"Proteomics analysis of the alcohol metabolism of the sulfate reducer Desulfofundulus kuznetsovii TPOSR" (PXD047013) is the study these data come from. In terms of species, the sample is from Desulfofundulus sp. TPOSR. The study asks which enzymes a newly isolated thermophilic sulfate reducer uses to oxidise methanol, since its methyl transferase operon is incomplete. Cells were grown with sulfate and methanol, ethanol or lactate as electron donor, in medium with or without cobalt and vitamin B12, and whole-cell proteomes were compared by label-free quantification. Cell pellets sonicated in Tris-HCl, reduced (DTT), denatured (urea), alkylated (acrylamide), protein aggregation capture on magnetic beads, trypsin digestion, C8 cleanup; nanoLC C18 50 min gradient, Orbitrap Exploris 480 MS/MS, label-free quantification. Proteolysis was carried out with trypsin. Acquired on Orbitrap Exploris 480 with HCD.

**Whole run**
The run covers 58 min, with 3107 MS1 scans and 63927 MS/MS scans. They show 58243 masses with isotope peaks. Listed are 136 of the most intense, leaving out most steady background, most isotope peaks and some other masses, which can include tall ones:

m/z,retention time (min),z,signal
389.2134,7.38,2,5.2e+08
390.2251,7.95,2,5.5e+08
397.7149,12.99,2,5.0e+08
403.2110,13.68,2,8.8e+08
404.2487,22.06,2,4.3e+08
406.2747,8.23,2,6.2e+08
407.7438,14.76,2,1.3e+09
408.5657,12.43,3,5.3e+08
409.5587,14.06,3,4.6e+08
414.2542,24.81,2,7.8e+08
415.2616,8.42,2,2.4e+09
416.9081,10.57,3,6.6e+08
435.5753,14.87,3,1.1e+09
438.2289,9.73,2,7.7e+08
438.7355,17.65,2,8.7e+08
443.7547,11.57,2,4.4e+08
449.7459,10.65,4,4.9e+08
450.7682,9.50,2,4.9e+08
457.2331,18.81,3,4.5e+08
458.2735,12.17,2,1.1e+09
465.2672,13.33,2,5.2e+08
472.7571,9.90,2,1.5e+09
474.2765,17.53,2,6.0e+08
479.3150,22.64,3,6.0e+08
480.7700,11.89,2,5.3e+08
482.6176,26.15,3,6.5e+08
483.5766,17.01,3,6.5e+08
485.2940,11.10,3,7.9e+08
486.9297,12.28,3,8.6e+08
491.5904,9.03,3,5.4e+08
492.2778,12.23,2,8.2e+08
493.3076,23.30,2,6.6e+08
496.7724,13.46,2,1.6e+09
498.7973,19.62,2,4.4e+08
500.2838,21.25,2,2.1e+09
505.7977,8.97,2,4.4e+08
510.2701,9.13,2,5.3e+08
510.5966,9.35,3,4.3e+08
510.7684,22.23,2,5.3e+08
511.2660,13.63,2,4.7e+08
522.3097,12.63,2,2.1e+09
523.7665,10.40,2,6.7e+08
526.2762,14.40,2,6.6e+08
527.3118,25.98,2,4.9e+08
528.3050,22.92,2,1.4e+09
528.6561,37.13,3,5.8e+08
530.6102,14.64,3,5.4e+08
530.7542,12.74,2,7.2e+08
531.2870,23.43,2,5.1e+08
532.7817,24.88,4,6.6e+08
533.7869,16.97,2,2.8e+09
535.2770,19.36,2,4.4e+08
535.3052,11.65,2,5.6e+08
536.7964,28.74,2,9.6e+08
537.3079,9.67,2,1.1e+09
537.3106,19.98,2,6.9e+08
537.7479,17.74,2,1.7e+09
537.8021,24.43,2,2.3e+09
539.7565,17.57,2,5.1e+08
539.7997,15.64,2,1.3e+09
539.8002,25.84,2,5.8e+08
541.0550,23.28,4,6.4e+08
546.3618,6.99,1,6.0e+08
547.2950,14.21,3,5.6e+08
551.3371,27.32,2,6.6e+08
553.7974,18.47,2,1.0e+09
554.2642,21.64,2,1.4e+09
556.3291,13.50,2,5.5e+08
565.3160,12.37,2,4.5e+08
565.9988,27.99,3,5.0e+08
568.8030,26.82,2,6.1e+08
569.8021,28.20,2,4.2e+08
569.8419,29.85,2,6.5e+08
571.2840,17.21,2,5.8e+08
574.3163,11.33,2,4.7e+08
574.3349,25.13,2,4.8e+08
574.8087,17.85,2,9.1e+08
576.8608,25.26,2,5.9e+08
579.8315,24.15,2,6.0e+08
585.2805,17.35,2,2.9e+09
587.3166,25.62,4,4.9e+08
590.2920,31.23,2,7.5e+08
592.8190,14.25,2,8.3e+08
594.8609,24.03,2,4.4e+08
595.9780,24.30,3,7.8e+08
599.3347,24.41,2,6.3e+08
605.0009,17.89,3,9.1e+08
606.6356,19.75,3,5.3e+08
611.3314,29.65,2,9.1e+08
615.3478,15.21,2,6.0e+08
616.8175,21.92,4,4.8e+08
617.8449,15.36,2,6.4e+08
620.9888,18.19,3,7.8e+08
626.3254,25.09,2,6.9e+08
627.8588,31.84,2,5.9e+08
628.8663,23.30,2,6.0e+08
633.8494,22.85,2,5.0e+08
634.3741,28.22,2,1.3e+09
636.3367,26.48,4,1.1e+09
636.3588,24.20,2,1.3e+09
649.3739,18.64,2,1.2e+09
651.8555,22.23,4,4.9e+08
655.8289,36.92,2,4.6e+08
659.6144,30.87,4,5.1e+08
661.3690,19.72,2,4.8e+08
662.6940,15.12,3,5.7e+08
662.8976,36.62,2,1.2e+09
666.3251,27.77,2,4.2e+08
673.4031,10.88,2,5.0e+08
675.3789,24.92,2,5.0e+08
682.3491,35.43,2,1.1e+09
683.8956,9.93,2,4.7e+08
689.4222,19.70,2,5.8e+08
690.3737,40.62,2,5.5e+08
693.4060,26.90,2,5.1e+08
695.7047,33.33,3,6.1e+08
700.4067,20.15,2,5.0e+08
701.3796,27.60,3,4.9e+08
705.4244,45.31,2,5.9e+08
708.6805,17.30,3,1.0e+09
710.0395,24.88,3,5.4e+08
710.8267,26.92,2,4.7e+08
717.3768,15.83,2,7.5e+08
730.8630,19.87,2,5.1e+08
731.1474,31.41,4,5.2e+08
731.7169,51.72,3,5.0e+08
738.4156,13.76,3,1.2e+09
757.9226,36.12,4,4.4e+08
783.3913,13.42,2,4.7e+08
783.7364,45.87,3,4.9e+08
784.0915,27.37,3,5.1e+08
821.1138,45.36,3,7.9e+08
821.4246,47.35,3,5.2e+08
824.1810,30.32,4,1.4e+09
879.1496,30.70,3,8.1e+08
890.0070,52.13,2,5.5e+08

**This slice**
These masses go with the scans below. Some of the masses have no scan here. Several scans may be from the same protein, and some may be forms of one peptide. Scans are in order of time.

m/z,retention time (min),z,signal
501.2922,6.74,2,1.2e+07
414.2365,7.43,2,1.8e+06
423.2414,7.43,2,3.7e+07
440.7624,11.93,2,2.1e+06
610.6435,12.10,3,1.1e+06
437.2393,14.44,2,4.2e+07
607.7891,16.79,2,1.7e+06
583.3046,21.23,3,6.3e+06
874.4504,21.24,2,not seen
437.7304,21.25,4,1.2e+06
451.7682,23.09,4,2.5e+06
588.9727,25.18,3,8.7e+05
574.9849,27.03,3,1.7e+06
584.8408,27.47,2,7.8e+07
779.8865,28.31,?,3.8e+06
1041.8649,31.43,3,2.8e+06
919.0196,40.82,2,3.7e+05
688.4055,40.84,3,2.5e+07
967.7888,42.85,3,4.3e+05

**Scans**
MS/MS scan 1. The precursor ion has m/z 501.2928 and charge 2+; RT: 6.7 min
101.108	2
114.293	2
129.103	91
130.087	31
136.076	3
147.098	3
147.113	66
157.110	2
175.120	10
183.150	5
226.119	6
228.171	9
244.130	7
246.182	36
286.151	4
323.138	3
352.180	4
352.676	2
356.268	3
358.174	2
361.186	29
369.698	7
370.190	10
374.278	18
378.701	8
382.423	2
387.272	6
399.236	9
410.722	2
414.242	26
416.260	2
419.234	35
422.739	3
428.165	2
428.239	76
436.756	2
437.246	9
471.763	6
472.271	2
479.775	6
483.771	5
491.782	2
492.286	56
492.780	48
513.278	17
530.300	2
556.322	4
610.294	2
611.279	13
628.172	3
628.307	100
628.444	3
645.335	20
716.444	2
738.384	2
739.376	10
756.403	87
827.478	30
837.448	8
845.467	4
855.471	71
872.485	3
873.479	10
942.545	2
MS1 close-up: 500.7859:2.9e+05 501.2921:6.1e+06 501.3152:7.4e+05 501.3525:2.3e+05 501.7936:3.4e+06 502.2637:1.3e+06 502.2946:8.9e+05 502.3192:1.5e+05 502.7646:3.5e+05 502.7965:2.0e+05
Peaks accounted for: immonium K 101.108; y1-H2O+ 129.103; y1-NH3+ 130.087; y1+ 147.113; y2-H2O+ 228.171; internal DK 244.130; y2+ 246.182; b2+ 286.151; y3-H2O+ 356.268; internal NDK 358.174; b6-H2O++ 369.698; b6-NH3++ 370.190; y3+ 374.278; b6++ 378.701; b3+ 399.236; b7-H2O++ 419.234; b7++ 428.239; precursor-H2O++ 492.286; precursor-NH3++ 492.780; b4+ 513.278; b5-H2O+ 610.294; b5-NH3+ 611.279; b5+ 628.307; b6-NH3+ 739.376; b6+ 756.403; a7+ 827.478; y7+ 845.467; b7+ 855.471
Sequences that fit:
1. RELNDKVK (99%)

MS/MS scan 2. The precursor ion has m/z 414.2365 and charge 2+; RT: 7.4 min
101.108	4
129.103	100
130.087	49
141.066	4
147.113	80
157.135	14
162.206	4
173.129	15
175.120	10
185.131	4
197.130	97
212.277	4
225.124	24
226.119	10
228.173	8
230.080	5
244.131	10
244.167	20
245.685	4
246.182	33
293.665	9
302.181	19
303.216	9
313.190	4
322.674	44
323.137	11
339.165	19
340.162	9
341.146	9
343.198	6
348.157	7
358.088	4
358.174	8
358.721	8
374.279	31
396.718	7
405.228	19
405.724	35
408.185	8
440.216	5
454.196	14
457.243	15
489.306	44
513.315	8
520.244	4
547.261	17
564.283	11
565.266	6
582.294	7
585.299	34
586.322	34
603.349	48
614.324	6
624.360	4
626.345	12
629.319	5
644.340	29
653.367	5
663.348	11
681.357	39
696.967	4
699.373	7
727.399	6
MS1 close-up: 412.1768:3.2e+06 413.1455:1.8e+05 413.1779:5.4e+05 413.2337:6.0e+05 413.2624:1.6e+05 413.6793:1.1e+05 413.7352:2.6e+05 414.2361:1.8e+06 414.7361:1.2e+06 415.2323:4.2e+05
Compared with scan 1, the neutral mass is about 174.11 Da lighter. Shared peaks include scan 1's y1+, y2+ and y3+. Moved by the same mass: scan 1's b3+ to 225.124 (b2+ here), b4+ to 339.165 (b3+ here), b5+ to 454.196 (b4+ here), b6+ to 582.294 (b5+ here), b7+ to 681.357 (b6+ here).
Peaks accounted for: immonium K 101.108; y1-H2O+ 129.103; y1-NH3+ 130.087; y1+ 147.113; a2+ 197.130; b2+ 225.124; y2-H2O+ 228.173; internal ND 230.080; internal DK 244.131; y2+ 246.182; y5-NH3++ 293.665; y5++ 302.181; b3+ 339.165; internal DKV 343.198; internal NDK 358.174; y6++ 358.721; y3+ 374.279; precursor-H2O++ 405.228; precursor-NH3++ 405.724; b4+ 454.196; internal NDKV 457.243; y4+ 489.306; b5-H2O+ 564.283; b5-NH3+ 565.266; b5+ 582.294; y5-NH3+ 586.322; y5+ 603.349; a6+ 653.367; b6-H2O+ 663.348; b6+ 681.357
Sequences that fit:
1. (-18.01)-ELNDKVK (90%)

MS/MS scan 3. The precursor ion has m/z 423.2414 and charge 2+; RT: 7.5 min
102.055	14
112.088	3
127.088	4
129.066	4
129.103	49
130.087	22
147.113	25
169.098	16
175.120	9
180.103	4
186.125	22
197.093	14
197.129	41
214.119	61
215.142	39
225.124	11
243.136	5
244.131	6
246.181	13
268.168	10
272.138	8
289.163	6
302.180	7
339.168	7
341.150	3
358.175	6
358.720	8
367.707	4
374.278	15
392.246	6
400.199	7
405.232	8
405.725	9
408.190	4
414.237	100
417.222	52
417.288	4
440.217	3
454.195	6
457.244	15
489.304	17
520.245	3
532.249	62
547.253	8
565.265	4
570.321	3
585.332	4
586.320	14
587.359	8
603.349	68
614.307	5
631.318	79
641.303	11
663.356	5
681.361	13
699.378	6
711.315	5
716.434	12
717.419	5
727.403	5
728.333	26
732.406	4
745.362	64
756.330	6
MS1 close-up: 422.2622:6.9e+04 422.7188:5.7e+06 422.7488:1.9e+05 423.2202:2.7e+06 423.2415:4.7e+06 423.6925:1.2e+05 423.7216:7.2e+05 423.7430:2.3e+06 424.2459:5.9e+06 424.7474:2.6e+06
Compared with scan 2, the neutral mass is about 18.01 Da heavier. The peaks in common include scan 2's y1+, y2+, y3+, y4+, y5+, y5++ and y6++. Moved by the same mass: scan 2's b2+ to 243.136, b6+ to 699.378.
Peaks accounted for: a1+ 102.055; y1-H2O+ 129.103; y1-NH3+ 130.087; y1+ 147.113; a2+ 215.142; b2-H2O+ 225.124; b2+ 243.136; y2+ 246.181; y5++ 302.180; b3-H2O+ 339.168; internal NDK 358.175; y6++ 358.720; y3+ 374.278; precursor-H2O++ 414.237; b4-H2O+ 454.195; internal NDKV 457.244; y4+ 489.304; y5-H2O+ 585.332; y5-NH3+ 586.320; y5+ 603.349; b6-H2O+ 681.361; b6+ 699.378; y6+ 716.434
Sequences that fit:
1. ELNDKVK (95%)
Another precursor seems to contribute: VNVDQNR [z=2] - y1+ 175.120; b2+ 214.119; y2+ 289.163; y3+ 417.222; y4+ 532.249; y5+ 631.318; y6+ 745.362

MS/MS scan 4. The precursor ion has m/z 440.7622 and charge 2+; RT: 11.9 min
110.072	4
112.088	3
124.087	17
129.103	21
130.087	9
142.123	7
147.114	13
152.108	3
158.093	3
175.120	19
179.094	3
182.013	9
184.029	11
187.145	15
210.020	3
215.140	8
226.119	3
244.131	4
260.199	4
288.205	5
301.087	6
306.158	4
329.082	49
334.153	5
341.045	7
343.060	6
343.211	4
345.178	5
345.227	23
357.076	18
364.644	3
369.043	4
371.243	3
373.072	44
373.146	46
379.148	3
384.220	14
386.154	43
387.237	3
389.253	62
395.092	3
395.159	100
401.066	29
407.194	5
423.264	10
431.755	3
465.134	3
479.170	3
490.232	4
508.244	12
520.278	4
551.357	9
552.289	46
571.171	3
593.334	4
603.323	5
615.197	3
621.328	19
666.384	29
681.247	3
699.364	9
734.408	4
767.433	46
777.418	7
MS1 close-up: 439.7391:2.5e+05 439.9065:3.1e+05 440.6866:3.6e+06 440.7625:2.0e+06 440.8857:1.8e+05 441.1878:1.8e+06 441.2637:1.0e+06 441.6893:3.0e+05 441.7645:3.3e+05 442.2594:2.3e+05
Peaks accounted for: y1-H2O+ 129.103; y1-NH3+ 130.087; y1+ 147.114; a2+ 187.145; b2+ 215.140; y2+ 260.199; internal TDK 345.178; y6++ 384.220; internal DKY 407.194; y3+ 423.264; precursor-H2O++ 431.755; internal TDKY 508.244; internal DKYI 520.278; y4+ 551.357; a5+ 593.334; b5+ 621.328; y5+ 666.384; b6+ 734.408; y6+ 767.433
Sequences that fit:
1. LTDKYIK (95%)

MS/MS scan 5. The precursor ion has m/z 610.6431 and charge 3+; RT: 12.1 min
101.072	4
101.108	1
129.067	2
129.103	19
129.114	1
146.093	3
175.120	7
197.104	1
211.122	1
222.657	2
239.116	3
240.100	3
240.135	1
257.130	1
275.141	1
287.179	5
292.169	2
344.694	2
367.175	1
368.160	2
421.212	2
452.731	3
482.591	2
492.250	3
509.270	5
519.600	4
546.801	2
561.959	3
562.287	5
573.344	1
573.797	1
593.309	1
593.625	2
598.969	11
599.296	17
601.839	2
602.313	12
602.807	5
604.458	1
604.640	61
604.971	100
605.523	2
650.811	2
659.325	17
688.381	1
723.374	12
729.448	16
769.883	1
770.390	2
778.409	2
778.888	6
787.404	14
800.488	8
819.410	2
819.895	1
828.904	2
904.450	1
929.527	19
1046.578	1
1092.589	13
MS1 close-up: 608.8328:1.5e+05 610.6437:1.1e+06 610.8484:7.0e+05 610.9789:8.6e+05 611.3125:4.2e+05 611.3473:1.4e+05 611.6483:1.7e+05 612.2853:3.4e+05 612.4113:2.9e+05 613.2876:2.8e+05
Peaks accounted for: a1+ 101.072; immonium K 101.108; immonium R 129.114; y1+ 175.120; y3++ 222.657; b2-H2O+ 239.116; b2-NH3+ 240.100; b2+ 257.130; y4++ 287.179; y5++ 344.694; b3-H2O+ 367.175; b3-NH3+ 368.160; y7++ 452.731; y8++ 509.270; y4+ 573.344; y9++ 573.797; y10-H2O++ 593.309; y10++ 602.313; precursor-H2O+++ 604.640; precursor-NH3+++ 604.971; y11-NH3++ 650.811; y11++ 659.325; y5+ 688.381; y12++ 723.374; y13-H2O++ 778.409; y13-NH3++ 778.888; y13++ 787.404; b14-H2O++ 819.410; b14-NH3++ 819.895; y7+ 904.450
Sequences that fit:
1. QQQKNGEISEDELRR (99%)

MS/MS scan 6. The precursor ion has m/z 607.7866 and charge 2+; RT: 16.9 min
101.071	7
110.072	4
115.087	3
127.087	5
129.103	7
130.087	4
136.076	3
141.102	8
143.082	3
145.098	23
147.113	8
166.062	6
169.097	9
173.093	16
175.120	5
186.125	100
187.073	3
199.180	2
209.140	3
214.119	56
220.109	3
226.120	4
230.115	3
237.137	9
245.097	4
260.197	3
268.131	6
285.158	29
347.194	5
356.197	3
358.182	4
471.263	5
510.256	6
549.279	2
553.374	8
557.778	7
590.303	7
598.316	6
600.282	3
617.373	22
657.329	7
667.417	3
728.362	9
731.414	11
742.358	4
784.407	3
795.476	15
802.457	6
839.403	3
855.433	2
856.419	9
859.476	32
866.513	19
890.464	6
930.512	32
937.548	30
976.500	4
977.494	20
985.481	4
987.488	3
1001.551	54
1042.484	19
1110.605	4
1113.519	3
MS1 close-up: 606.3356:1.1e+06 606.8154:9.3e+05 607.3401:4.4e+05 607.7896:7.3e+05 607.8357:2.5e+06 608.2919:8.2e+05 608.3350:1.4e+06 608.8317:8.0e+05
Peaks accounted for: immonium Q 101.071; y1-H2O+ 129.103; y1-NH3+ 130.087; immonium Y 136.076; a2+ 145.098; y1+ 147.113; b2+ 173.093; b3+ 230.115; y3+ 347.194; y4+ 510.256; y5+ 657.329; y6+ 728.362; y7-NH3+ 839.403; y7+ 856.419; y8+ 985.481; y9+ 1042.484; y10+ 1113.519
Sequences that fit:
1. TAGEQAFYAEK (90%)

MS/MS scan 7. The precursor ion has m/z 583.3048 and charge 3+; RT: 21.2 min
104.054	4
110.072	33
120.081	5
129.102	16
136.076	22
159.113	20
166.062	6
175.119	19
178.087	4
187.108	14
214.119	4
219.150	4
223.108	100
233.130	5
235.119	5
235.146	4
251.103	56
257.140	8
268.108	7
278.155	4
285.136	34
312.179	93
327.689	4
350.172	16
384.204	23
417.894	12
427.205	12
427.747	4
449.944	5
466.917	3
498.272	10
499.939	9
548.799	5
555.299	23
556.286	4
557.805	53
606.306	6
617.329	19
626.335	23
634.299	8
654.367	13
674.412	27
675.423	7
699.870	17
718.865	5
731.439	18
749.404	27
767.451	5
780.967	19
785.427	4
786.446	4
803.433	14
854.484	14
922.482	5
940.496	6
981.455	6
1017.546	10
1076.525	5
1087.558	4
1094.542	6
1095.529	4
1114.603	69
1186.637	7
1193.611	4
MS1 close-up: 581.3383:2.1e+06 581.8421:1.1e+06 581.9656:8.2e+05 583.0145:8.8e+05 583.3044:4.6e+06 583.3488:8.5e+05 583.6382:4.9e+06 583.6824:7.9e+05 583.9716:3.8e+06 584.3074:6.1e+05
Peaks accounted for: immonium H 110.072; immonium F 120.081; immonium Y 136.076; y1+ 175.119; a2+ 223.108; internal HP 235.119; b2+ 251.103; internal FH-CO 257.140; y4++ 278.155; internal FH 285.136; y2+ 312.179; y5++ 327.689; b3+ 350.172; internal VFH 384.204; y3+ 427.205; y7++ 427.747; y11+++ 466.917; y12+++ 499.939; y9-H2O++ 548.799; y4+ 555.299; y9++ 557.805; a5+ 606.306; y10-H2O++ 617.329; y10++ 626.335; b5+ 634.299; y5+ 654.367; y11++ 699.870; b12++ 718.865; y12++ 749.404; y6+ 767.451; y7+ 854.484; b8+ 981.455; y8+ 1017.546; b9-H2O+ 1076.525; b9+ 1094.542; y9+ 1114.603; b10+ 1193.611
Sequences that fit:
1. SYVFHPYSLVKDHR (99%)

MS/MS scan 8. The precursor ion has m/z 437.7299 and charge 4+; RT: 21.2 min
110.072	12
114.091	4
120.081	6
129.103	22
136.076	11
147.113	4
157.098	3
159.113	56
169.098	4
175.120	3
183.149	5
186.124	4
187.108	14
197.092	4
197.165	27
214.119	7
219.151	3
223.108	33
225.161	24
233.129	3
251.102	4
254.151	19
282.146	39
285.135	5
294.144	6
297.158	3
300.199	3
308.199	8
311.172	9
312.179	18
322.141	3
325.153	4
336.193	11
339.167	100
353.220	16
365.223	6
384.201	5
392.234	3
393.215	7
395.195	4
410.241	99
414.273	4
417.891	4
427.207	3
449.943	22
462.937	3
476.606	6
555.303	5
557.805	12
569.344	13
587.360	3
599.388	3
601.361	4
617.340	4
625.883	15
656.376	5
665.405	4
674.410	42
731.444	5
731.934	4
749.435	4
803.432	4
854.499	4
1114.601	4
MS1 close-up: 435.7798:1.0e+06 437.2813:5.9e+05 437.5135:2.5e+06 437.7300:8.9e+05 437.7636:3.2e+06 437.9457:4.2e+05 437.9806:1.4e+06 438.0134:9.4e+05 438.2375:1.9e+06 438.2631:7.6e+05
Same neutral mass as scan 7, at another charge and at about the same time. The peaks in common include scan 7's b2+, y1+, y2+, y3+, y4+, y7+, y9+ and y9++.
Peaks accounted for: immonium H 110.072; immonium F 120.081; immonium Y 136.076; y1+ 175.120; a2+ 223.108; b2+ 251.102; y2+ 312.179; y10+++ 417.891; y3+ 427.207; y4+ 555.303; y9++ 557.805; y6-H2O+ 749.435; y7+ 854.499; y9+ 1114.601
Sequences that fit:
1. SYVFHPYSLVKDHR (99%)

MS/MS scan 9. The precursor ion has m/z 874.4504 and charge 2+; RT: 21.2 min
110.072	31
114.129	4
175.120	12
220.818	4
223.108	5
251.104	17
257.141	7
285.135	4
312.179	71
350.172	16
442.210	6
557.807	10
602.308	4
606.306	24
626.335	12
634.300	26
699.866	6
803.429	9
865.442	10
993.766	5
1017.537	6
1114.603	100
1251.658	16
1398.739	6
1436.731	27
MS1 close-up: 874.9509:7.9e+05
The same neutral mass as scan 8, in a different charge state and at about the same time. Recurring here: that scan's b2+, y1+, y2+, y9+ and y9++.
Peaks accounted for: immonium H 110.072; y1+ 175.120; a2+ 223.108; b2+ 251.104; internal FH-CO 257.141; internal FH 285.135; y2+ 312.179; b3+ 350.172; y9++ 557.807; a5+ 606.306; y10++ 626.335; b5+ 634.300; y11++ 699.866; precursor-H2O++ 865.442; y8+ 1017.537; y9+ 1114.603; y10+ 1251.658; y11+ 1398.739; b12+ 1436.731
Sequences that fit:
1. SYVFHPYSLVKDHR (99%)

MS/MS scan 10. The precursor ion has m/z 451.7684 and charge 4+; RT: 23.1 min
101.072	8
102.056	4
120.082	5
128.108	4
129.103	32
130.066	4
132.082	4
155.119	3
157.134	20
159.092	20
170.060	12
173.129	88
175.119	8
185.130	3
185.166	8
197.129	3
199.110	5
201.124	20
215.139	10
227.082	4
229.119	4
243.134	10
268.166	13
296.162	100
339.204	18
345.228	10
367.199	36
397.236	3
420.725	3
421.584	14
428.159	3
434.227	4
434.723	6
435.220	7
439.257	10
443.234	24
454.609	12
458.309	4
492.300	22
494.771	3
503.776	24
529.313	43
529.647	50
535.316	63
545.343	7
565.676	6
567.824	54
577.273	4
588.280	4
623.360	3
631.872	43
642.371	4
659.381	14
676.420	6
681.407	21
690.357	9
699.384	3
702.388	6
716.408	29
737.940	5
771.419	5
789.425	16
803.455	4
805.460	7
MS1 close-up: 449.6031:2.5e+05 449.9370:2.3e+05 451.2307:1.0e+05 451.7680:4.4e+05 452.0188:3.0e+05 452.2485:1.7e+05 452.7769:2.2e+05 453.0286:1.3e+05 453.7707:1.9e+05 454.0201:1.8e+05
Peaks accounted for: immonium E 102.056; immonium F 120.082; a2+ 173.129; y1+ 175.119; b2+ 201.124; y11+++ 421.584; y8++ 439.257; y12+++ 454.609; y13+++ 492.300; y9-H2O++ 494.771; y9++ 503.776; y14+++ 535.316; y10++ 567.824; y11-NH3++ 623.360; y11++ 631.872; y6-NH3+ 642.371; y12++ 681.407
Sequences that fit:
1. TVELVKKEFASLRAGR (99%)

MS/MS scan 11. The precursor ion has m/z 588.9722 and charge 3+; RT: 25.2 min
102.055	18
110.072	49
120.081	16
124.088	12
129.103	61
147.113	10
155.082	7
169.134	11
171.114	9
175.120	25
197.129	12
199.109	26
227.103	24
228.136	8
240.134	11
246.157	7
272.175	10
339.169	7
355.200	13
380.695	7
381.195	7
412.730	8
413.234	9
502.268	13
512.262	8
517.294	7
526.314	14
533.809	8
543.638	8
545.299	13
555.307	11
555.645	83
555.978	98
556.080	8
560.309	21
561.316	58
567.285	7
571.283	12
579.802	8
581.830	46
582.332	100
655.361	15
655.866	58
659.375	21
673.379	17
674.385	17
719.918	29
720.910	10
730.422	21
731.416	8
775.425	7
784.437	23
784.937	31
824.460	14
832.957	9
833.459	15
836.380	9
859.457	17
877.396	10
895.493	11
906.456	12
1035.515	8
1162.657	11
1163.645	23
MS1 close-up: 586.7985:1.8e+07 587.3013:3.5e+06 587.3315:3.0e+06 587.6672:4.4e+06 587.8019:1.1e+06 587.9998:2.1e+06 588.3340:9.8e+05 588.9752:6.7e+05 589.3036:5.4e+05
Peaks accounted for: immonium E 102.055; immonium F 120.081; y1-H2O+ 129.103; y1+ 147.113; b7-H2O++ 380.695; y5+ 560.309; y6+ 659.375; y7+ 730.422; y8+ 859.457; b9+ 906.456
Sequences that fit:
1. KVMFANSGAEAVENAVK (90%)

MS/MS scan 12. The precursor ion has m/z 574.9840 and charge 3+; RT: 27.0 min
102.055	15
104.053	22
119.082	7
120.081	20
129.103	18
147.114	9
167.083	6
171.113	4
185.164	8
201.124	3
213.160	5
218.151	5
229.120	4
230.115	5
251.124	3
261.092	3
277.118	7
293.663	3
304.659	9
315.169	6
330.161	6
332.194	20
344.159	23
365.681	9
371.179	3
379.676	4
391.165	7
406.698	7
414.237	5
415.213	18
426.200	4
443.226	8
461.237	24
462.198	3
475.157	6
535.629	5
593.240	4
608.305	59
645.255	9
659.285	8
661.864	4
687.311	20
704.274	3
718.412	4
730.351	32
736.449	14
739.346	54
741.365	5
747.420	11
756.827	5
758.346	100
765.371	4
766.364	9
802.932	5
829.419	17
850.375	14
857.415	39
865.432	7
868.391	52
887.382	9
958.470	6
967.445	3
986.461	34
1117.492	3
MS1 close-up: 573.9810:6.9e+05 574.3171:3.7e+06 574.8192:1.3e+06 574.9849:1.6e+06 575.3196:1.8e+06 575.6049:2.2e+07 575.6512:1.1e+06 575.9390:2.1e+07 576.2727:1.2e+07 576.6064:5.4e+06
Peaks accounted for: immonium E 102.055; y1-H2O+ 129.103; y1+ 147.114; b2+ 230.115; y12++ 747.420; y13-NH3++ 802.932
Sequences that fit:
1. TQDEIQKLTDKYIK (60%)
2. another sequence or form (40%)

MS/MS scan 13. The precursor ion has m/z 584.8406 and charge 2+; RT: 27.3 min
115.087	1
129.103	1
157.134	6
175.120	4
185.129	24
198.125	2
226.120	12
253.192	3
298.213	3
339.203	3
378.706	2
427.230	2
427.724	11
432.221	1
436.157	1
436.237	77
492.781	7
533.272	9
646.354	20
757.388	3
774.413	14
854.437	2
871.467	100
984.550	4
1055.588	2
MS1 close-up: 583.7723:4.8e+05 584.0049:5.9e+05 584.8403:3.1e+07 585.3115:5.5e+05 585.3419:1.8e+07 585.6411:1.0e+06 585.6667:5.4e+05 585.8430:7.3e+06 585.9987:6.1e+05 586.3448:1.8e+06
Peaks accounted for: a2+ 157.134; y1+ 175.120; b2+ 185.129; internal PQ-CO 198.125; internal PQ 226.120; b3+ 298.213; internal IPQ 339.203; y6-H2O++ 378.706; y7-H2O++ 427.230; y7-NH3++ 427.724; y3+ 432.221; y7++ 436.237; y8++ 492.781; y4+ 533.272; y5+ 646.354; y6-NH3+ 757.388; y6+ 774.413; y7-NH3+ 854.437; y7+ 871.467; y8+ 984.550; y9+ 1055.588
Sequences that fit:
1. LAIPQLTQER (99%)

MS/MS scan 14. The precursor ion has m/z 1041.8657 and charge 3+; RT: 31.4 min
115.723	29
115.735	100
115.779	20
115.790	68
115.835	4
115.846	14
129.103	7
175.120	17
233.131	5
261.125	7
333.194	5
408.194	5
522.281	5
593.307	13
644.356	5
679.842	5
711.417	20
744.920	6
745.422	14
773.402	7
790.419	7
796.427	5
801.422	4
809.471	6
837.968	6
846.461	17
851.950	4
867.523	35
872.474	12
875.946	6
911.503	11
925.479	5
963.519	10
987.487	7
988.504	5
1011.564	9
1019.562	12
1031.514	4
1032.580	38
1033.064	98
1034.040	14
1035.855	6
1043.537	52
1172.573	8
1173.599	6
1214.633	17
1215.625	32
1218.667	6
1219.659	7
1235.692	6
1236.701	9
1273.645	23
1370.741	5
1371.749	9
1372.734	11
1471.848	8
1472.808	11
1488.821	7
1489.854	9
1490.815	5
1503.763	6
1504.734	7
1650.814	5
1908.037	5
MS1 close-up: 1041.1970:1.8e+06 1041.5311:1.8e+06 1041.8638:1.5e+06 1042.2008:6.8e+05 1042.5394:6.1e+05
Peaks accounted for: -
Sequences that fit: no peptide assigned

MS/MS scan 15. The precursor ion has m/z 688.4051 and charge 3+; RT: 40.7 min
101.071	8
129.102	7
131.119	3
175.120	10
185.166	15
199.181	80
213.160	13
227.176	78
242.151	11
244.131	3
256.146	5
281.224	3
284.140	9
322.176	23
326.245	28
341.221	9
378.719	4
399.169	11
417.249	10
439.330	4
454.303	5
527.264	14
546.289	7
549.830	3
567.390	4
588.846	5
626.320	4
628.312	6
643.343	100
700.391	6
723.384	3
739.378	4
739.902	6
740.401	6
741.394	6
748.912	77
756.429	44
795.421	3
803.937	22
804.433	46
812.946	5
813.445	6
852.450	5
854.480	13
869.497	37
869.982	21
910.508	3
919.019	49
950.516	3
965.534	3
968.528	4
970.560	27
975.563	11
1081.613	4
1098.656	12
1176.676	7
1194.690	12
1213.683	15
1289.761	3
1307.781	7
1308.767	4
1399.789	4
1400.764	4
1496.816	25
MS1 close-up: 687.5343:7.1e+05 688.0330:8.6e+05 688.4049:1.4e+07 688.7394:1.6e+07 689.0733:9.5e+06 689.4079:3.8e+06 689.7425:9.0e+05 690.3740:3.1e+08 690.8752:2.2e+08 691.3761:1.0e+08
Peaks accounted for: immonium Q 101.071; y1+ 175.120; internal LV-CO 185.166; a2+ 199.181; internal LV 213.160; b2+ 227.176; internal IQ 242.151; internal DK 244.131; internal PW-CO 256.146; internal PW 284.140; y5++ 322.176; b3+ 326.245; internal VIQ 341.221; y6++ 378.719; internal PWD 399.169; y3+ 417.249; b4+ 439.330; internal LVIQ 454.303; internal PWDK 527.264; y4+ 546.289; y9++ 549.830; b5+ 567.390; b10-H2O++ 588.846; y5-NH3+ 626.320; internal PWDKT 628.312; y5+ 643.343; y11++ 700.391; y12-H2O++ 739.902; y12-NH3++ 740.401; internal PWDKTI 741.394; y12++ 748.912; y6+ 756.429; y13-H2O++ 803.937; y13-NH3++ 804.433; y13++ 812.946; y13++ iso1 813.445; y15-NH3++ 910.508; y15++ 919.019; y8+ 970.560; y16++ 975.563; y9+ 1098.656; b10-H2O+ 1176.676; b10+ 1194.690; y10+ 1213.683; b11-H2O+ 1289.761; b11+ 1307.781; y12+ 1496.816
Sequences that fit:
1. LLVIQPWDKTILPEIER (99%)

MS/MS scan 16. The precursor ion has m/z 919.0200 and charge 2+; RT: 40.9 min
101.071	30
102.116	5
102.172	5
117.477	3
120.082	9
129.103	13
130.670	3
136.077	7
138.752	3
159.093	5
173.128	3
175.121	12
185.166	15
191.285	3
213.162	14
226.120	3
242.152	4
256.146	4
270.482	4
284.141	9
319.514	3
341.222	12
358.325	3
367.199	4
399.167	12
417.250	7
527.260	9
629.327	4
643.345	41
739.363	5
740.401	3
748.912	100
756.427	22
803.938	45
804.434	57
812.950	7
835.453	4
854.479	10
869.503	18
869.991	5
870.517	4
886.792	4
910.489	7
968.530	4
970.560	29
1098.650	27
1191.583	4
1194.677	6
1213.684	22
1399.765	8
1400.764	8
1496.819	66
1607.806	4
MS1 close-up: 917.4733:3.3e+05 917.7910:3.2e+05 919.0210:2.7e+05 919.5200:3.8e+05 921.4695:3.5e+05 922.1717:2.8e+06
Against scan 15, the neutral mass is about 226.17 Da lighter. The two peak together, so the shorter may have broken off the longer in the ion source. Shared peaks include that scan's y5+, y6+, y8+, y9+, y10+, y12+, y12++ and y13++. Moved by the same mass: that scan's b4+ to 213.162 (b2+ here), b5+ to 341.222 (b3+ here), b10+ to 968.530 (b8+ here).
Peaks accounted for: immonium Q 101.071; immonium W 159.093; y1+ 175.121; a2+ 185.166; b2+ 213.162; internal QP 226.120; internal IQ 242.152; internal PW-CO 256.146; internal PW 284.141; b3+ 341.222; internal PWD 399.167; y3+ 417.250; internal PWDK 527.260; y5+ 643.345; b6+ 739.363; y12-NH3++ 740.401; y12++ 748.912; y6+ 756.427; y13-H2O++ 803.938; y13-NH3++ 804.434; y13++ 812.950; y7+ 869.503; precursor-NH3++ 910.489; b8+ 968.530; y8+ 970.560; y9+ 1098.650; b10+ 1194.677; y10+ 1213.684; y11+ 1399.765; y11+ iso1 1400.764; y12+ 1496.819
Sequences that fit:
1. VIQPWDKTILPEIER (99%)

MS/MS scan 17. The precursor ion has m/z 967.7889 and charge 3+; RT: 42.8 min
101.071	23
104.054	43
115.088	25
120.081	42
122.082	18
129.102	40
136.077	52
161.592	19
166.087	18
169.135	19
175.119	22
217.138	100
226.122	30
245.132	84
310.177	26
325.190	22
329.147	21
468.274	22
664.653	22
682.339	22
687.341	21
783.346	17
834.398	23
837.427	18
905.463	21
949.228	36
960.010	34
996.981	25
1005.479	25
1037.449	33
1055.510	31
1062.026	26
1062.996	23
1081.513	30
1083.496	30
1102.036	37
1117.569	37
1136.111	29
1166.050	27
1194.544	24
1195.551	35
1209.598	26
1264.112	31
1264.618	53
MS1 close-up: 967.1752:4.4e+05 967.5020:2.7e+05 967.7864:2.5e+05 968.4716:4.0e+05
Peaks accounted for: -
Sequences that fit: no reliable match

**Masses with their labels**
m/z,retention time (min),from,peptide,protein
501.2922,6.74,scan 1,RELNDKVK,frr
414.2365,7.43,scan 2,(-18.01)-ELNDKVK,frr
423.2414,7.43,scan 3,ELNDKVK,frr
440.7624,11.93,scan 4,LTDKYIK,frr
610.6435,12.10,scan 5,QQQKNGEISEDELRR,frr
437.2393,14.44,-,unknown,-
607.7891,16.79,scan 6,TAGEQAFYAEK,CxxC-x17-CxxC domain-containing protein (A0A1M6BB84)
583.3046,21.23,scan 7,SYVFHPYSLVKDHR,prfB
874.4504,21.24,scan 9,SYVFHPYSLVKDHR,prfB
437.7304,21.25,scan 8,SYVFHPYSLVKDHR,prfB
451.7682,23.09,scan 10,TVELVKKEFASLRAGR,frr
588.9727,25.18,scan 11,KVMFANSGAEAVENAVK,(S)-3-amino-2-methylpropionate transaminase (A0A1M6LV49)
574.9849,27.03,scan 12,TQDEIQKLTDKYIK (uncertain),"frr, if the peptide is right"
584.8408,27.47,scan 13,LAIPQLTQER,frr
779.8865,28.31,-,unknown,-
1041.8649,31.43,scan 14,unknown,-
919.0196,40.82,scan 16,VIQPWDKTILPEIER,frr
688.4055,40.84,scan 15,LLVIQPWDKTILPEIER,frr
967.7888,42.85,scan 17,unknown,-

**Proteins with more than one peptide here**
- Scans 1, 2, 3, 4, 5, 10, 13, 15 and 16: 8 peptides of Ribosome-recycling factor (frr, A0A1M6B384, Desulfofundulus thermosubterraneus). These scans cover residues 17-32, 65-81, 101-110, 134-156 and 164-170 of its 186 residues. Scan 12 may belong here too.